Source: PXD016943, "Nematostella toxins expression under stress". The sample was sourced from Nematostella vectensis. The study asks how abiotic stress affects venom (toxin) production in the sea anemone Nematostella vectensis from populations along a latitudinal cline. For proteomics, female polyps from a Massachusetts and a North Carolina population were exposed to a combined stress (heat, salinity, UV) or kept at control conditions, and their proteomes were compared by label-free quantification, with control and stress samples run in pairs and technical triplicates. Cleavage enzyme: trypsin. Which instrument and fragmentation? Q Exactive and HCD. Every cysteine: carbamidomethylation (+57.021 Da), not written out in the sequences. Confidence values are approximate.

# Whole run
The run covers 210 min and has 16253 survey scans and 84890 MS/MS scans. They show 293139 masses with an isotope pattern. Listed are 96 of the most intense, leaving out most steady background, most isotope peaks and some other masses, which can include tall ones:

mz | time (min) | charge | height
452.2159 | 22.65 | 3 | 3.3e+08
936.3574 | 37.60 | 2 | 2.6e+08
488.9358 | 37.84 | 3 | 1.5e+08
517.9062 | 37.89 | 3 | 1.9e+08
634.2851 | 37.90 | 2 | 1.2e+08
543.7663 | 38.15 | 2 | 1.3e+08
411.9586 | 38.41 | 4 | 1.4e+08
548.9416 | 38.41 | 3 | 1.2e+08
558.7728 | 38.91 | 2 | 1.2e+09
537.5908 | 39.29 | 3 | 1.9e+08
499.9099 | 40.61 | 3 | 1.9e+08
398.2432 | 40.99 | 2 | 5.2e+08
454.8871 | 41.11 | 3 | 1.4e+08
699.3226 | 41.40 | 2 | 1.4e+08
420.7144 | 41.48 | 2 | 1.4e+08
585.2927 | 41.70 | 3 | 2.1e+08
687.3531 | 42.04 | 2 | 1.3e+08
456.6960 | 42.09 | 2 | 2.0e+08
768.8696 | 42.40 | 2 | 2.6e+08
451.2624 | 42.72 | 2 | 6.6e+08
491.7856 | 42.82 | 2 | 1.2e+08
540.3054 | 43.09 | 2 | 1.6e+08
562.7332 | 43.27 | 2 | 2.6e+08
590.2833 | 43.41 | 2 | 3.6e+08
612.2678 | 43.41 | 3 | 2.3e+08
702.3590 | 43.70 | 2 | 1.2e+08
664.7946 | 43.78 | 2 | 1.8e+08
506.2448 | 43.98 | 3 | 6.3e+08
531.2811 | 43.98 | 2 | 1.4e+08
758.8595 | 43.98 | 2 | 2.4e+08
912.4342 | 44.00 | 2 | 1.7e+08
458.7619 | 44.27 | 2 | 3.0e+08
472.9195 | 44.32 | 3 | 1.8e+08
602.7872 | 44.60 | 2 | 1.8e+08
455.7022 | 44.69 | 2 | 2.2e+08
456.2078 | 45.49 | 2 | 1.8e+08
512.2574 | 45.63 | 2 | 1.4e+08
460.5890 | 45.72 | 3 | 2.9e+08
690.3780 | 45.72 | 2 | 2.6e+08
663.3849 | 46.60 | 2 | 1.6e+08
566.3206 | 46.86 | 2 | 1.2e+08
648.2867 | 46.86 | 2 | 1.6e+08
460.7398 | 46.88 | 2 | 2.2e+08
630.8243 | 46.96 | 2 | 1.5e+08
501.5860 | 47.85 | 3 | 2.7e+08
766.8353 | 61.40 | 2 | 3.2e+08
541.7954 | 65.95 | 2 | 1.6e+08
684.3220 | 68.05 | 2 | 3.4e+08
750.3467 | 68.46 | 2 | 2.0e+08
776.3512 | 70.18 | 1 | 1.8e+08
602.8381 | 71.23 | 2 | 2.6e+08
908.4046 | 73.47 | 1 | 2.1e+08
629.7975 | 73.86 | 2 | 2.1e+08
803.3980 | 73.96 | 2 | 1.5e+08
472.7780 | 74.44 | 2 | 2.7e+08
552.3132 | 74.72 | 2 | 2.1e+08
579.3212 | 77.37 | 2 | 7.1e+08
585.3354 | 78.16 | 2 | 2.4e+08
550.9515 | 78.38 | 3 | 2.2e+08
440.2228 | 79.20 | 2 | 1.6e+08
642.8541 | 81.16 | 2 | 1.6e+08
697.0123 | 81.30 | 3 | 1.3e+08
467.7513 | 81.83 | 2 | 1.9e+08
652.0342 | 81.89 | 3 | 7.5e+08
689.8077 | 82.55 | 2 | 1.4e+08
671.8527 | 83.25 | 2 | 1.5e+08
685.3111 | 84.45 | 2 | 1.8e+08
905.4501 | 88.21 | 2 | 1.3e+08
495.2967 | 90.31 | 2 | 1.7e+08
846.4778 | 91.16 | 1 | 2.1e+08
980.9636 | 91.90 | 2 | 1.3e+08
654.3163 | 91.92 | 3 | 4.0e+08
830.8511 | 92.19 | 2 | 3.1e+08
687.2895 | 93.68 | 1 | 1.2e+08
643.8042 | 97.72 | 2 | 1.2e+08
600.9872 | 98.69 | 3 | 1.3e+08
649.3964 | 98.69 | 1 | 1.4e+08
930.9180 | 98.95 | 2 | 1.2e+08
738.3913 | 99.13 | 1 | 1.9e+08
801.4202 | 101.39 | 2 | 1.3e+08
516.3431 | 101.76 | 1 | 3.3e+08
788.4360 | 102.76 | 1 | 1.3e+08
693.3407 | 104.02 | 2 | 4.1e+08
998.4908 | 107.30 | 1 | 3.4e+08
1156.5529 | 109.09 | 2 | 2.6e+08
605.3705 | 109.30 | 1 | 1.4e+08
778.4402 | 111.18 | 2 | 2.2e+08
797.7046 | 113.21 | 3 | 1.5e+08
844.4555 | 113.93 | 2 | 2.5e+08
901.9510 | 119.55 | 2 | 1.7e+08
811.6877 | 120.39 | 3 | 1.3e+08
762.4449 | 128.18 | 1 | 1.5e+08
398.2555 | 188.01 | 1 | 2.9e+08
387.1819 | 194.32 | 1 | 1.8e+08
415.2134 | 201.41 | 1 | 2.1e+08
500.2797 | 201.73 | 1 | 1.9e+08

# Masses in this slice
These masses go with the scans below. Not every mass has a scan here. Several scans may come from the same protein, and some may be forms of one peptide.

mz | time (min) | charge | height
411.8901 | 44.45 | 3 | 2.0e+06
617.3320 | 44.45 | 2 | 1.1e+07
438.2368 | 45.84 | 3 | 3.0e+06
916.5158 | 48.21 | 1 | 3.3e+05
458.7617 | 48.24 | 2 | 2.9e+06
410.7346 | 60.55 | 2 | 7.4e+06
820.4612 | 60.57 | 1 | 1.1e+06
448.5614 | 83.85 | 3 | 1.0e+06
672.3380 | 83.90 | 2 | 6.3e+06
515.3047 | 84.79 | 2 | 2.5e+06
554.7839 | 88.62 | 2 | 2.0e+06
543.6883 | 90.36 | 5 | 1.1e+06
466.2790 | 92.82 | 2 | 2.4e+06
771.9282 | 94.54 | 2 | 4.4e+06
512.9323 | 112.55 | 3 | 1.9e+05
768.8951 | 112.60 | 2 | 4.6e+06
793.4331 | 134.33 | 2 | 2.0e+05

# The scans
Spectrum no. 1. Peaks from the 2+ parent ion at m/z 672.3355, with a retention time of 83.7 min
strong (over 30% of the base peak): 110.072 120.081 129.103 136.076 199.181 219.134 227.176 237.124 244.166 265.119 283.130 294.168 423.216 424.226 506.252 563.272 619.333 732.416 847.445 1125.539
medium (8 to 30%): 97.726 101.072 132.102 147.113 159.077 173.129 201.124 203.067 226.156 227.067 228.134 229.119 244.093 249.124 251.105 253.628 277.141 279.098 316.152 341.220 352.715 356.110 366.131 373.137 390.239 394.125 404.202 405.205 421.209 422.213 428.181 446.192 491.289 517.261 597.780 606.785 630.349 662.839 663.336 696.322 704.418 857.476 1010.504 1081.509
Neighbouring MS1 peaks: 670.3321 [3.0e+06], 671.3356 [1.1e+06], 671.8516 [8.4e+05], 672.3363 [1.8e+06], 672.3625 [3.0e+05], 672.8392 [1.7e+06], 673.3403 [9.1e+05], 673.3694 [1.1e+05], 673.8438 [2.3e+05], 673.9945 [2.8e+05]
Shortlist:
* HRPDLIDYDSL - 99%
Source protein: Alpha actinin (NEMVEDRAFT_v1g206855, A7S4X0)
Peaks accounted for: 136.076 immonium Y, 424.226 b7^2, 847.445 b7, 227.176 internal-LI, 563.272 b9^2, 219.134 y2, 294.168 b2, 1125.539 b9, 732.416 b6, 199.181 internal-LI-28, 506.252 b4, 619.333 b5, 110.072 immonium H, 132.102 y1, 277.141 b2-17, 279.098 internal-DY, 203.067 internal-DS, 606.785 b10^2, 251.105 internal-DY-28, 1010.504 b8, 201.124 y2-18, 663.336 precursor-18^2, 597.780 b10-18^2, 394.125 internal-DYD, 366.131 internal-YDS, 316.152 y3-18, 229.119 internal-DL, 704.418 a6

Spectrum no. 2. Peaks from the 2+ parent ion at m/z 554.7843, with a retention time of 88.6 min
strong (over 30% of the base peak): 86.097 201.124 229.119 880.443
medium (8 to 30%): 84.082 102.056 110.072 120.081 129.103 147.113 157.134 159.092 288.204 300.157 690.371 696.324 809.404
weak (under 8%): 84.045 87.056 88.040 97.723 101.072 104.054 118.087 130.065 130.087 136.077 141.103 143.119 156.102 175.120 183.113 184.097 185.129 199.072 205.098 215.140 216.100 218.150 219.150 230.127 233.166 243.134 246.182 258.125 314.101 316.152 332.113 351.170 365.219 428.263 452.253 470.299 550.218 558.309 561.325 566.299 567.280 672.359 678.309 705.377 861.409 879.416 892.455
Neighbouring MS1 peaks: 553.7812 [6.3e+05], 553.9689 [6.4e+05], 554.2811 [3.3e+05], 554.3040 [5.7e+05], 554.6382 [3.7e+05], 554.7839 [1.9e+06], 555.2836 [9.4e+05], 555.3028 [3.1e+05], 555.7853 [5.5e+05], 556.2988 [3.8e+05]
Shortlist:
* DIAIEDSFAK - 99%
Source protein: Alpha actinin (NEMVEDRAFT_v1g206855, A7S4X0)
Peaks accounted for: 201.124 a2, 86.097 immonium L/I, 880.443 y8, 229.119 b2, 120.081 immonium F, 696.324 y6, 300.157 b3, 84.082 immonium K-17, 129.103 y1-18, 809.404 y7, 157.134 internal-IA-28, 102.056 immonium E, 147.113 y1, 452.253 y4, 567.280 y5, 84.045 immonium E-18, 185.129 internal-IA, 130.087 y1-17, 218.150 y2, 88.040 a1, 215.140 internal-IE-28, 365.219 y3, 678.309 y6-18, 243.134 internal-IE

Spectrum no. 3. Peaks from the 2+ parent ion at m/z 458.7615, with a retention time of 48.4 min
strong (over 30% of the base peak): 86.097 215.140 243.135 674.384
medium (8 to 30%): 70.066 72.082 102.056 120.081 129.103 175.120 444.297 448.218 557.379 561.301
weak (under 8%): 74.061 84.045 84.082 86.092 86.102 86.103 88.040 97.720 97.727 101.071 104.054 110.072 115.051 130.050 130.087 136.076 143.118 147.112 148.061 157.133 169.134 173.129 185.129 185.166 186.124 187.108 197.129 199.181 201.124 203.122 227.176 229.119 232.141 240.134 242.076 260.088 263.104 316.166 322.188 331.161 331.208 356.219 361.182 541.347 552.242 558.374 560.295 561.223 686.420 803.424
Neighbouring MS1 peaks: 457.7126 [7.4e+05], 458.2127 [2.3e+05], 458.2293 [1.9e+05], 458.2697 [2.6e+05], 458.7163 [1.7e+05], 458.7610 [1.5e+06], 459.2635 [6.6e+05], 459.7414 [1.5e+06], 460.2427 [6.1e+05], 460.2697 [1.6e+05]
Shortlist:
* LEIISGER - 99%
Source protein: Alpha actinin (NEMVEDRAFT_v1g206855, A7S4X0)
Peaks accounted for: 86.097 immonium L/I, 243.135 b2, 674.384 y6, 215.140 a2, 561.301 y5, 448.218 y4, 102.056 immonium E, 175.120 y1, 199.181 internal-II-28, 84.045 immonium E-18, 803.424 y7, 356.219 b3, 173.129 internal-IS-28, 227.176 internal-II, 361.182 y3, 201.124 internal-IS

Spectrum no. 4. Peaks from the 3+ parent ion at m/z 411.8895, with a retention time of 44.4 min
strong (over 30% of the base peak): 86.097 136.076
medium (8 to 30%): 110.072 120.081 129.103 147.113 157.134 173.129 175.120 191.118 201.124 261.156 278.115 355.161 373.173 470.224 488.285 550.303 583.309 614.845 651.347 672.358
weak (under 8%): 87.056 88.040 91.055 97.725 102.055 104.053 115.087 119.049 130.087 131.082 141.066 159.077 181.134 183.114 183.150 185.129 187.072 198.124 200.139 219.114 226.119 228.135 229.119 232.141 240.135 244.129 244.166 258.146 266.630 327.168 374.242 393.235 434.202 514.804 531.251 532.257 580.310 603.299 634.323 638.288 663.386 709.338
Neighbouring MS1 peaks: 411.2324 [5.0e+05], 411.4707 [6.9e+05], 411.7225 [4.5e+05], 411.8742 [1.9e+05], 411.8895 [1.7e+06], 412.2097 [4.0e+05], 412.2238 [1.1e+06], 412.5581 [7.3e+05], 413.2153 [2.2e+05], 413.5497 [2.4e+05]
Shortlist:
* KEDPLYNLNK - 99%
Source protein: Alpha actinin (NEMVEDRAFT_v1g206855, A7S4X0)
Peaks accounted for: 86.097 immonium L/I, 136.076 immonium Y, 129.103 y1-18, 651.347 y5, 470.224 b4, 373.173 b3, 583.309 b5, 261.156 y2, 488.285 y4, 147.113 y1, 278.115 internal-YN, 355.161 b3-18, 374.242 y3, 228.135 internal-NL, 131.082 y2^2, 258.146 b2, 200.139 internal-NL-28, 130.087 y1-17, 244.129 y2-17, 87.056 immonium N, 102.055 immonium E, 88.040 immonium D, 240.135 b2-18, 634.323 y5-17

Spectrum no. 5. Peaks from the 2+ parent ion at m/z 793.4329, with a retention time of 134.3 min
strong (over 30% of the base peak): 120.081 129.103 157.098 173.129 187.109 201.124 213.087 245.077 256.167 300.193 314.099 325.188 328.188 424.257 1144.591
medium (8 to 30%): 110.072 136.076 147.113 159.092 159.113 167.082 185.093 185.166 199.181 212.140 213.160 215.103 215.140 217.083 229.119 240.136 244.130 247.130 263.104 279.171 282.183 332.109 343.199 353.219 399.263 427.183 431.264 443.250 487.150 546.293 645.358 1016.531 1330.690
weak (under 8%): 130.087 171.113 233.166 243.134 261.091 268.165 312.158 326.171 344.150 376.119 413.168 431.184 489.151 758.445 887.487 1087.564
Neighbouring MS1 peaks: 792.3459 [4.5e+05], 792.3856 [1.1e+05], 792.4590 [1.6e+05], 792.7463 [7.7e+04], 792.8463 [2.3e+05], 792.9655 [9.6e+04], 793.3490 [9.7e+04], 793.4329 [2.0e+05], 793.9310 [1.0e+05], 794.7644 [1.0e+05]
Shortlist:
* [Carbamyl]-LVSVGAEEIVDGNLK - 90%
Source protein: Alpha actinin (NEMVEDRAFT_v1g206855, A7S4X0)
Peaks accounted for: 325.188 b3-18, 1144.591 y11, 157.098 b1, 129.103 a1, 256.167 b2, 424.257 b4-18, 328.188 internal-IVD, 431.264 y4, 546.293 y5, 343.199 b3, 1016.531 y9, 147.113 y1, 645.358 y6, 1330.690 y13, 244.130 internal-SVG, 1087.564 y10, 130.087 y1-17, 758.445 y7, 887.487 y8

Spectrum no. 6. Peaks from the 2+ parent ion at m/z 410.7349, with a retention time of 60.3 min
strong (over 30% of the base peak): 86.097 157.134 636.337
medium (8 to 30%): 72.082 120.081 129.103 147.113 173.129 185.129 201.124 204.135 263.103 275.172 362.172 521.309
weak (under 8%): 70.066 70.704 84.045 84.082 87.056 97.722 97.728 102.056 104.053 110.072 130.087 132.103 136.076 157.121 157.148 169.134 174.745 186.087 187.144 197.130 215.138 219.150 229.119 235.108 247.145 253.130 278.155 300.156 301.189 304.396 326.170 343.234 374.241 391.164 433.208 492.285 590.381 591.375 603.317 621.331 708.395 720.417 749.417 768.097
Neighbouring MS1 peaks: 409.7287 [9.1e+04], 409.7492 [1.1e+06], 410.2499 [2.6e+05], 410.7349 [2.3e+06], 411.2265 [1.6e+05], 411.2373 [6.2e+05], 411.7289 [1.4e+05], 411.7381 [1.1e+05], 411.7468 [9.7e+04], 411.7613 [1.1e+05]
Shortlist:
* ALDFVAGK - 99%
Source protein: Alpha actinin (NEMVEDRAFT_v1g206855, A7S4X0)
Peaks accounted for: 86.097 immonium L/I, 157.134 a2, 636.337 y6, 72.082 immonium V, 275.172 y3, 185.129 b2, 204.135 y2, 521.309 y5, 263.103 internal-DF, 147.113 y1, 362.172 internal-DFV, 120.081 immonium F, 201.124 internal-LD-28, 129.103 y1-18, 374.241 y4, 300.156 b3, 84.082 immonium K-17, 229.119 internal-LD, 749.417 y7, 130.087 y1-17, 247.145 internal-FV, 235.108 internal-DF-28, 433.208 internal-DFVA, 219.150 internal-FV-28

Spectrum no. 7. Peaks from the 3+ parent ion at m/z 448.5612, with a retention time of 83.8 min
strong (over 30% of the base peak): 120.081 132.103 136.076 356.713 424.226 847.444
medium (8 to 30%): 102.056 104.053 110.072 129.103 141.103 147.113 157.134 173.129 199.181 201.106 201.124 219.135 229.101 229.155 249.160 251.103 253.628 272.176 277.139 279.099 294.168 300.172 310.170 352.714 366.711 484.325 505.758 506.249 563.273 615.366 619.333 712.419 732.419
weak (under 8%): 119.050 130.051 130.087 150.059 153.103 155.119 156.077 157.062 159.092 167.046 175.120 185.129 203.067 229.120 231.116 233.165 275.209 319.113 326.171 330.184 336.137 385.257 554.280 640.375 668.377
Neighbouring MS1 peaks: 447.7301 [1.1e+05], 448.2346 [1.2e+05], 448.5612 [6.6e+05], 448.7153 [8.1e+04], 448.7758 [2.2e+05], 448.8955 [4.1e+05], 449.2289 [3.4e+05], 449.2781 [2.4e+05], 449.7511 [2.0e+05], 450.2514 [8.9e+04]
The same neutral mass as scan 1, at another charge and at about the same time. Shared peaks include scan 1's b4, b5, b6, b7, b7^2, b9^2, y1 and y2.
Shortlist:
* HRPDLIDYDSL - 99%
Source protein: Alpha actinin (NEMVEDRAFT_v1g206855, A7S4X0)
Peaks accounted for: 136.076 immonium Y, 424.226 b7^2, 132.103 y1, 847.444 b7, 619.333 b5, 219.135 y2, 294.168 b2, 253.628 b4^2, 563.273 b9^2, 506.249 b4, 251.103 internal-DY-28, 279.099 internal-DY, 732.419 b6, 110.072 immonium H, 310.170 b5^2, 201.124 y2-18, 366.711 b6^2, 277.139 b2-17, 505.758 b8^2, 203.067 internal-DS, 554.280 internal-PDLID, 229.120 internal-DL, 326.171 internal-PDL

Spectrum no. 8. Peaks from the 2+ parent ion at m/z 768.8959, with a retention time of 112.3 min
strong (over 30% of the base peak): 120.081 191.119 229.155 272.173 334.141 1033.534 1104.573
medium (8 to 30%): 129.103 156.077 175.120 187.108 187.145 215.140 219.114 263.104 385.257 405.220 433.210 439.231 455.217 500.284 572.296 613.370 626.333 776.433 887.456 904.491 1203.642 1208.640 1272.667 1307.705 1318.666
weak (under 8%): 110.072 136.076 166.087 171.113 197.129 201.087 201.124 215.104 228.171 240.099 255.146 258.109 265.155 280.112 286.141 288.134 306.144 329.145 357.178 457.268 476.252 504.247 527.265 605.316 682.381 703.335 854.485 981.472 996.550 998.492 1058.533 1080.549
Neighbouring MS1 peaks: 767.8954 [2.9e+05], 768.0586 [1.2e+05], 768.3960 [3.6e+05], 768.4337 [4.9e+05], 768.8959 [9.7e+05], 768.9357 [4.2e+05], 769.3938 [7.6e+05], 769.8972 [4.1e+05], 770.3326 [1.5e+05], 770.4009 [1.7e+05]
Shortlist:
* AFDVAEQYLDIPR - 99%
Source protein: Alpha actinin (NEMVEDRAFT_v1g206855, A7S4X0)
Peaks accounted for: 334.141 b3, 1104.573 y9, 120.081 immonium F, 272.173 y2, 1033.534 y8, 191.119 a2, 385.257 y3, 904.491 y7, 219.114 b2, 776.433 y6, 187.108 internal-DV-28, 500.284 y4, 1318.666 y11, 613.370 y5, 263.104 internal-FD, 433.210 b4, 175.120 y1, 1203.642 y10, 286.141 internal-DVA, 306.144 a3, 215.104 internal-DV, 255.146 y2-17, 504.247 b5, 258.109 internal-EQ, 240.099 internal-EQ-18, 329.145 internal-AEQ, 136.076 immonium Y, 476.252 a5, 171.113 internal-VA, 201.087 internal-AE

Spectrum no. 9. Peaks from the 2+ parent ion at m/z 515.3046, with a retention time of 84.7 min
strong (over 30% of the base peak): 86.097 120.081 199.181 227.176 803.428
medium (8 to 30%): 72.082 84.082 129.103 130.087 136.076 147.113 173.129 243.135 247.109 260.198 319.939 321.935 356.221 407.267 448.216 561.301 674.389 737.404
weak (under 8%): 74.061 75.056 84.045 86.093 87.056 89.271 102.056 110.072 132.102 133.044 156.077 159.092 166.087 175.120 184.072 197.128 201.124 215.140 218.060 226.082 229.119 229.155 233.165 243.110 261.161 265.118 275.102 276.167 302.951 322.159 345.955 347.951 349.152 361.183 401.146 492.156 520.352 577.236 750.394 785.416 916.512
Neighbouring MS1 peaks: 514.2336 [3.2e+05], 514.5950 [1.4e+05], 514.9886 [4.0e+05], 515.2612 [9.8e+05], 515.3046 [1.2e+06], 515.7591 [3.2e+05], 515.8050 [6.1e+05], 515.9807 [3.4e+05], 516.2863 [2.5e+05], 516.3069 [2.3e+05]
Against scan 3, the neutral mass is about 113.09 Da heavier. Shared peaks include that scan's y1, y3, y4, y5, y6 and y7. Shifted by that mass: scan 3's b2 to 356.221 (b3 here).
Shortlist:
* LLEIISGER - 99%
Source protein: Alpha actinin (NEMVEDRAFT_v1g206855, A7S4X0)
Peaks accounted for: 86.097 immonium L/I, 199.181 a2, 803.428 y7, 227.176 b2, 561.301 y5, 674.389 y6, 448.216 y4, 173.129 internal-IS-28, 356.221 b3, 243.135 internal-LE, 215.140 internal-LE-28, 201.124 internal-IS, 84.045 immonium E-18, 102.056 immonium E, 916.512 y8, 175.120 y1, 361.183 y3, 785.416 y7-18

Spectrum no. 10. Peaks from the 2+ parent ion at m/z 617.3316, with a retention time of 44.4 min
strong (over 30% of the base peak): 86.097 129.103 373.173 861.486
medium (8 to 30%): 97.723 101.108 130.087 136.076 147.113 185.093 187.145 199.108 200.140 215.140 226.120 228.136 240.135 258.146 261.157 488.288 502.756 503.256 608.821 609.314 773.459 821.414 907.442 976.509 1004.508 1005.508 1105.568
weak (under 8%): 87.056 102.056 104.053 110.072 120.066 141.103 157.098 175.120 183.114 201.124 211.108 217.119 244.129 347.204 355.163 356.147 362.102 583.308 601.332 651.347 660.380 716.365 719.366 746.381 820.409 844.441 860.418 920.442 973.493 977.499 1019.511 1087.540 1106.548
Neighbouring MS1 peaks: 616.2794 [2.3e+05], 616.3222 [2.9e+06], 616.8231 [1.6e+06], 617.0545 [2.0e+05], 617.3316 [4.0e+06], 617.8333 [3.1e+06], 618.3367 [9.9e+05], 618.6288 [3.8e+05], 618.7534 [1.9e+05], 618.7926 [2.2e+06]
The same neutral mass as scan 4, at another charge and at about the same time. Shared peaks include scan 4's b2, b3, b5, y1, y2, y4 and y5.
Shortlist:
* KEDPLYNLNK - 99%
Source protein: Alpha actinin (NEMVEDRAFT_v1g206855, A7S4X0)
Peaks accounted for: 129.103 y1-18, 86.097 immonium L/I, 861.486 y7, 373.173 b3, 240.135 b2-18, 147.113 y1, 228.136 internal-NL, 261.157 y2, 976.509 y8, 130.087 y1-17, 136.076 immonium Y, 1105.568 y9, 608.821 precursor-17^2, 488.288 y4, 258.146 b2, 200.140 internal-NL-28, 101.108 a1, 651.347 y5, 356.147 b3-17, 844.441 y7-17, 355.163 b3-18, 746.381 b6, 973.493 b8, 860.418 b7, 102.056 immonium E, 601.332 internal-PLYNL, 1087.540 b9, 583.308 b5, 87.056 immonium N, 244.129 y2-17

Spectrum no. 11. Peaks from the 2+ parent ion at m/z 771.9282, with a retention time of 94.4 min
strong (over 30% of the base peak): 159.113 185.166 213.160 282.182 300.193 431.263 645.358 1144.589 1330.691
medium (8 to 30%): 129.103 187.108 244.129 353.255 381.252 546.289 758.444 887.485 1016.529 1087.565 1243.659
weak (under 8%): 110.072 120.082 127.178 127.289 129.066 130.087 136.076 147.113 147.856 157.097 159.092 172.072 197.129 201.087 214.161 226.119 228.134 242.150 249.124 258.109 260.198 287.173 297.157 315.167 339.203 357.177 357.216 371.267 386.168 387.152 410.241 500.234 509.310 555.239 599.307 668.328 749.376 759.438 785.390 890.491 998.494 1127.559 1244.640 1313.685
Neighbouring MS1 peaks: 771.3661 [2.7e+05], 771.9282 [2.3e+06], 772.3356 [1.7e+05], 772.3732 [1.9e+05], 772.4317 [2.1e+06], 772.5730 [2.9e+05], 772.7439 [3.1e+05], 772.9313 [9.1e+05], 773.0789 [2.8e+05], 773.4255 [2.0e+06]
Relative to scan 5, the neutral mass is about 43.01 Da lighter. Shared peaks include that scan's y5, y6, y7, y8, y9, y10, y11 and y13. Moved by the same mass: that scan's b2 to 213.160, b3 to 300.193.
Shortlist:
* LVSVGAEEIVDGNLK - 99%
Source protein: Alpha actinin (NEMVEDRAFT_v1g206855, A7S4X0)
Peaks accounted for: 185.166 a2, 1144.589 y11, 213.160 b2, 1330.691 y13, 282.182 b3-18, 159.113 internal-VS-28, 300.193 b3, 645.358 y6, 431.263 y4, 1016.529 y9, 546.289 y5, 887.485 y8, 187.108 internal-VS, 758.444 y7, 1087.565 y10, 1243.659 y12, 381.252 b4-18, 244.129 internal-SVG, 129.103 y1-18, 147.113 y1, 387.152 internal-GAEE, 315.167 internal-SVGA, 260.198 y2, 129.066 internal-GA, 357.216 y3-17, 258.109 internal-GAE, 357.177 internal-VGAE, 130.087 y1-17, 386.168 internal-VDGN, 1127.559 y11-17, 509.310 b6-18, 201.087 internal-AE, 226.119 internal-SVG-18, 228.134 internal-NL, 157.097 internal-VG, 172.072 internal-GN

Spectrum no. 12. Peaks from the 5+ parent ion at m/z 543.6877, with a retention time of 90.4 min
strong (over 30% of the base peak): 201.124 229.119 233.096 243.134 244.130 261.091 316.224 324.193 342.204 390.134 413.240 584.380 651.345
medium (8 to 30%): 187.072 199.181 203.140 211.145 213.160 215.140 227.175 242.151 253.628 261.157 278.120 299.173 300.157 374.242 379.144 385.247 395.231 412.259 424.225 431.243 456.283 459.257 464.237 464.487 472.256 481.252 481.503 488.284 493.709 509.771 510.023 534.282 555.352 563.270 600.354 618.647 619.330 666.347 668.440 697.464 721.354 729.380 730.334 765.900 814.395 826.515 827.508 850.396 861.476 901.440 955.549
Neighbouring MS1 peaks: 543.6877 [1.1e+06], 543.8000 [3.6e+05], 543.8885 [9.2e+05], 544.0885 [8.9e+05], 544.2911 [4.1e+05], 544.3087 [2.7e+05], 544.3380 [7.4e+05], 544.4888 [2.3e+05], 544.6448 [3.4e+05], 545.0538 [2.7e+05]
Against scan 7, the neutral mass is about 1370.74 Da heavier. Recurring here: that scan's b4^2, b5, b7^2 and b9^2.
Shortlist:
* HRPDLIDYDSLRKEDPLYNLNK - 90%
Source protein: Alpha actinin (NEMVEDRAFT_v1g206855, A7S4X0)
Peaks accounted for: 244.130 y2-17, 342.204 internal-DLI, 651.345 y5, 424.225 b7^2, 261.157 y2, 253.628 b4^2, 619.330 b5, 618.647 b15^3, 472.256 internal-DSLR, 488.284 y4, 861.476 y7, 374.242 y3, 563.270 b9^2, 431.243 y7^2
Likely also present: MEEIPLLNK/2 at m/z 543.80, with 261.091 b2, 390.134 b3, 584.380 y5, 697.464 y6, 955.549 y8

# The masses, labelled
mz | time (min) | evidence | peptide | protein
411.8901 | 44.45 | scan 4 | KEDPLYNLNK | Alpha actinin (A7S4X0)
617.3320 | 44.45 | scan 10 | KEDPLYNLNK | Alpha actinin (A7S4X0)
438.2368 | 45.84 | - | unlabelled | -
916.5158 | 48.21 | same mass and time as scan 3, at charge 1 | LEIISGER | Alpha actinin (A7S4X0)
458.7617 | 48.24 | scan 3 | LEIISGER | Alpha actinin (A7S4X0)
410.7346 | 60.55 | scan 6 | ALDFVAGK | Alpha actinin (A7S4X0)
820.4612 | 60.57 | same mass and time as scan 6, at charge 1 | ALDFVAGK | Alpha actinin (A7S4X0)
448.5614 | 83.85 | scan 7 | HRPDLIDYDSL | Alpha actinin (A7S4X0)
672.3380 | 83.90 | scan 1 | HRPDLIDYDSL | Alpha actinin (A7S4X0)
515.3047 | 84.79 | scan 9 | LLEIISGER | Alpha actinin (A7S4X0)
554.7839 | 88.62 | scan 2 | DIAIEDSFAK | Alpha actinin (A7S4X0)
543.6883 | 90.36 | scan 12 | HRPDLIDYDSLRKEDPLYNLNK | Alpha actinin (A7S4X0)
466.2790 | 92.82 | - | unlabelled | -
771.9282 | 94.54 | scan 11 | LVSVGAEEIVDGNLK | Alpha actinin (A7S4X0)
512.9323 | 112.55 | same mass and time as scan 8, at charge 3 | AFDVAEQYLDIPR | Alpha actinin (A7S4X0)
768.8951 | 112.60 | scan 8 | AFDVAEQYLDIPR | Alpha actinin (A7S4X0)
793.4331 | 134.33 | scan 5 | [Carbamyl]-LVSVGAEEIVDGNLK | Alpha actinin (A7S4X0)

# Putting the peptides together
- Scans 1, 2, 3, 4, 5, 6, 7, 8, 9, 10, 11 and 12: 9 peptides of Alpha actinin (NEMVEDRAFT_v1g206855, A7S4X0). These scans cover residues 64-72, 92-99, 103-117, 134-143 and 182-216 of its 896 residues.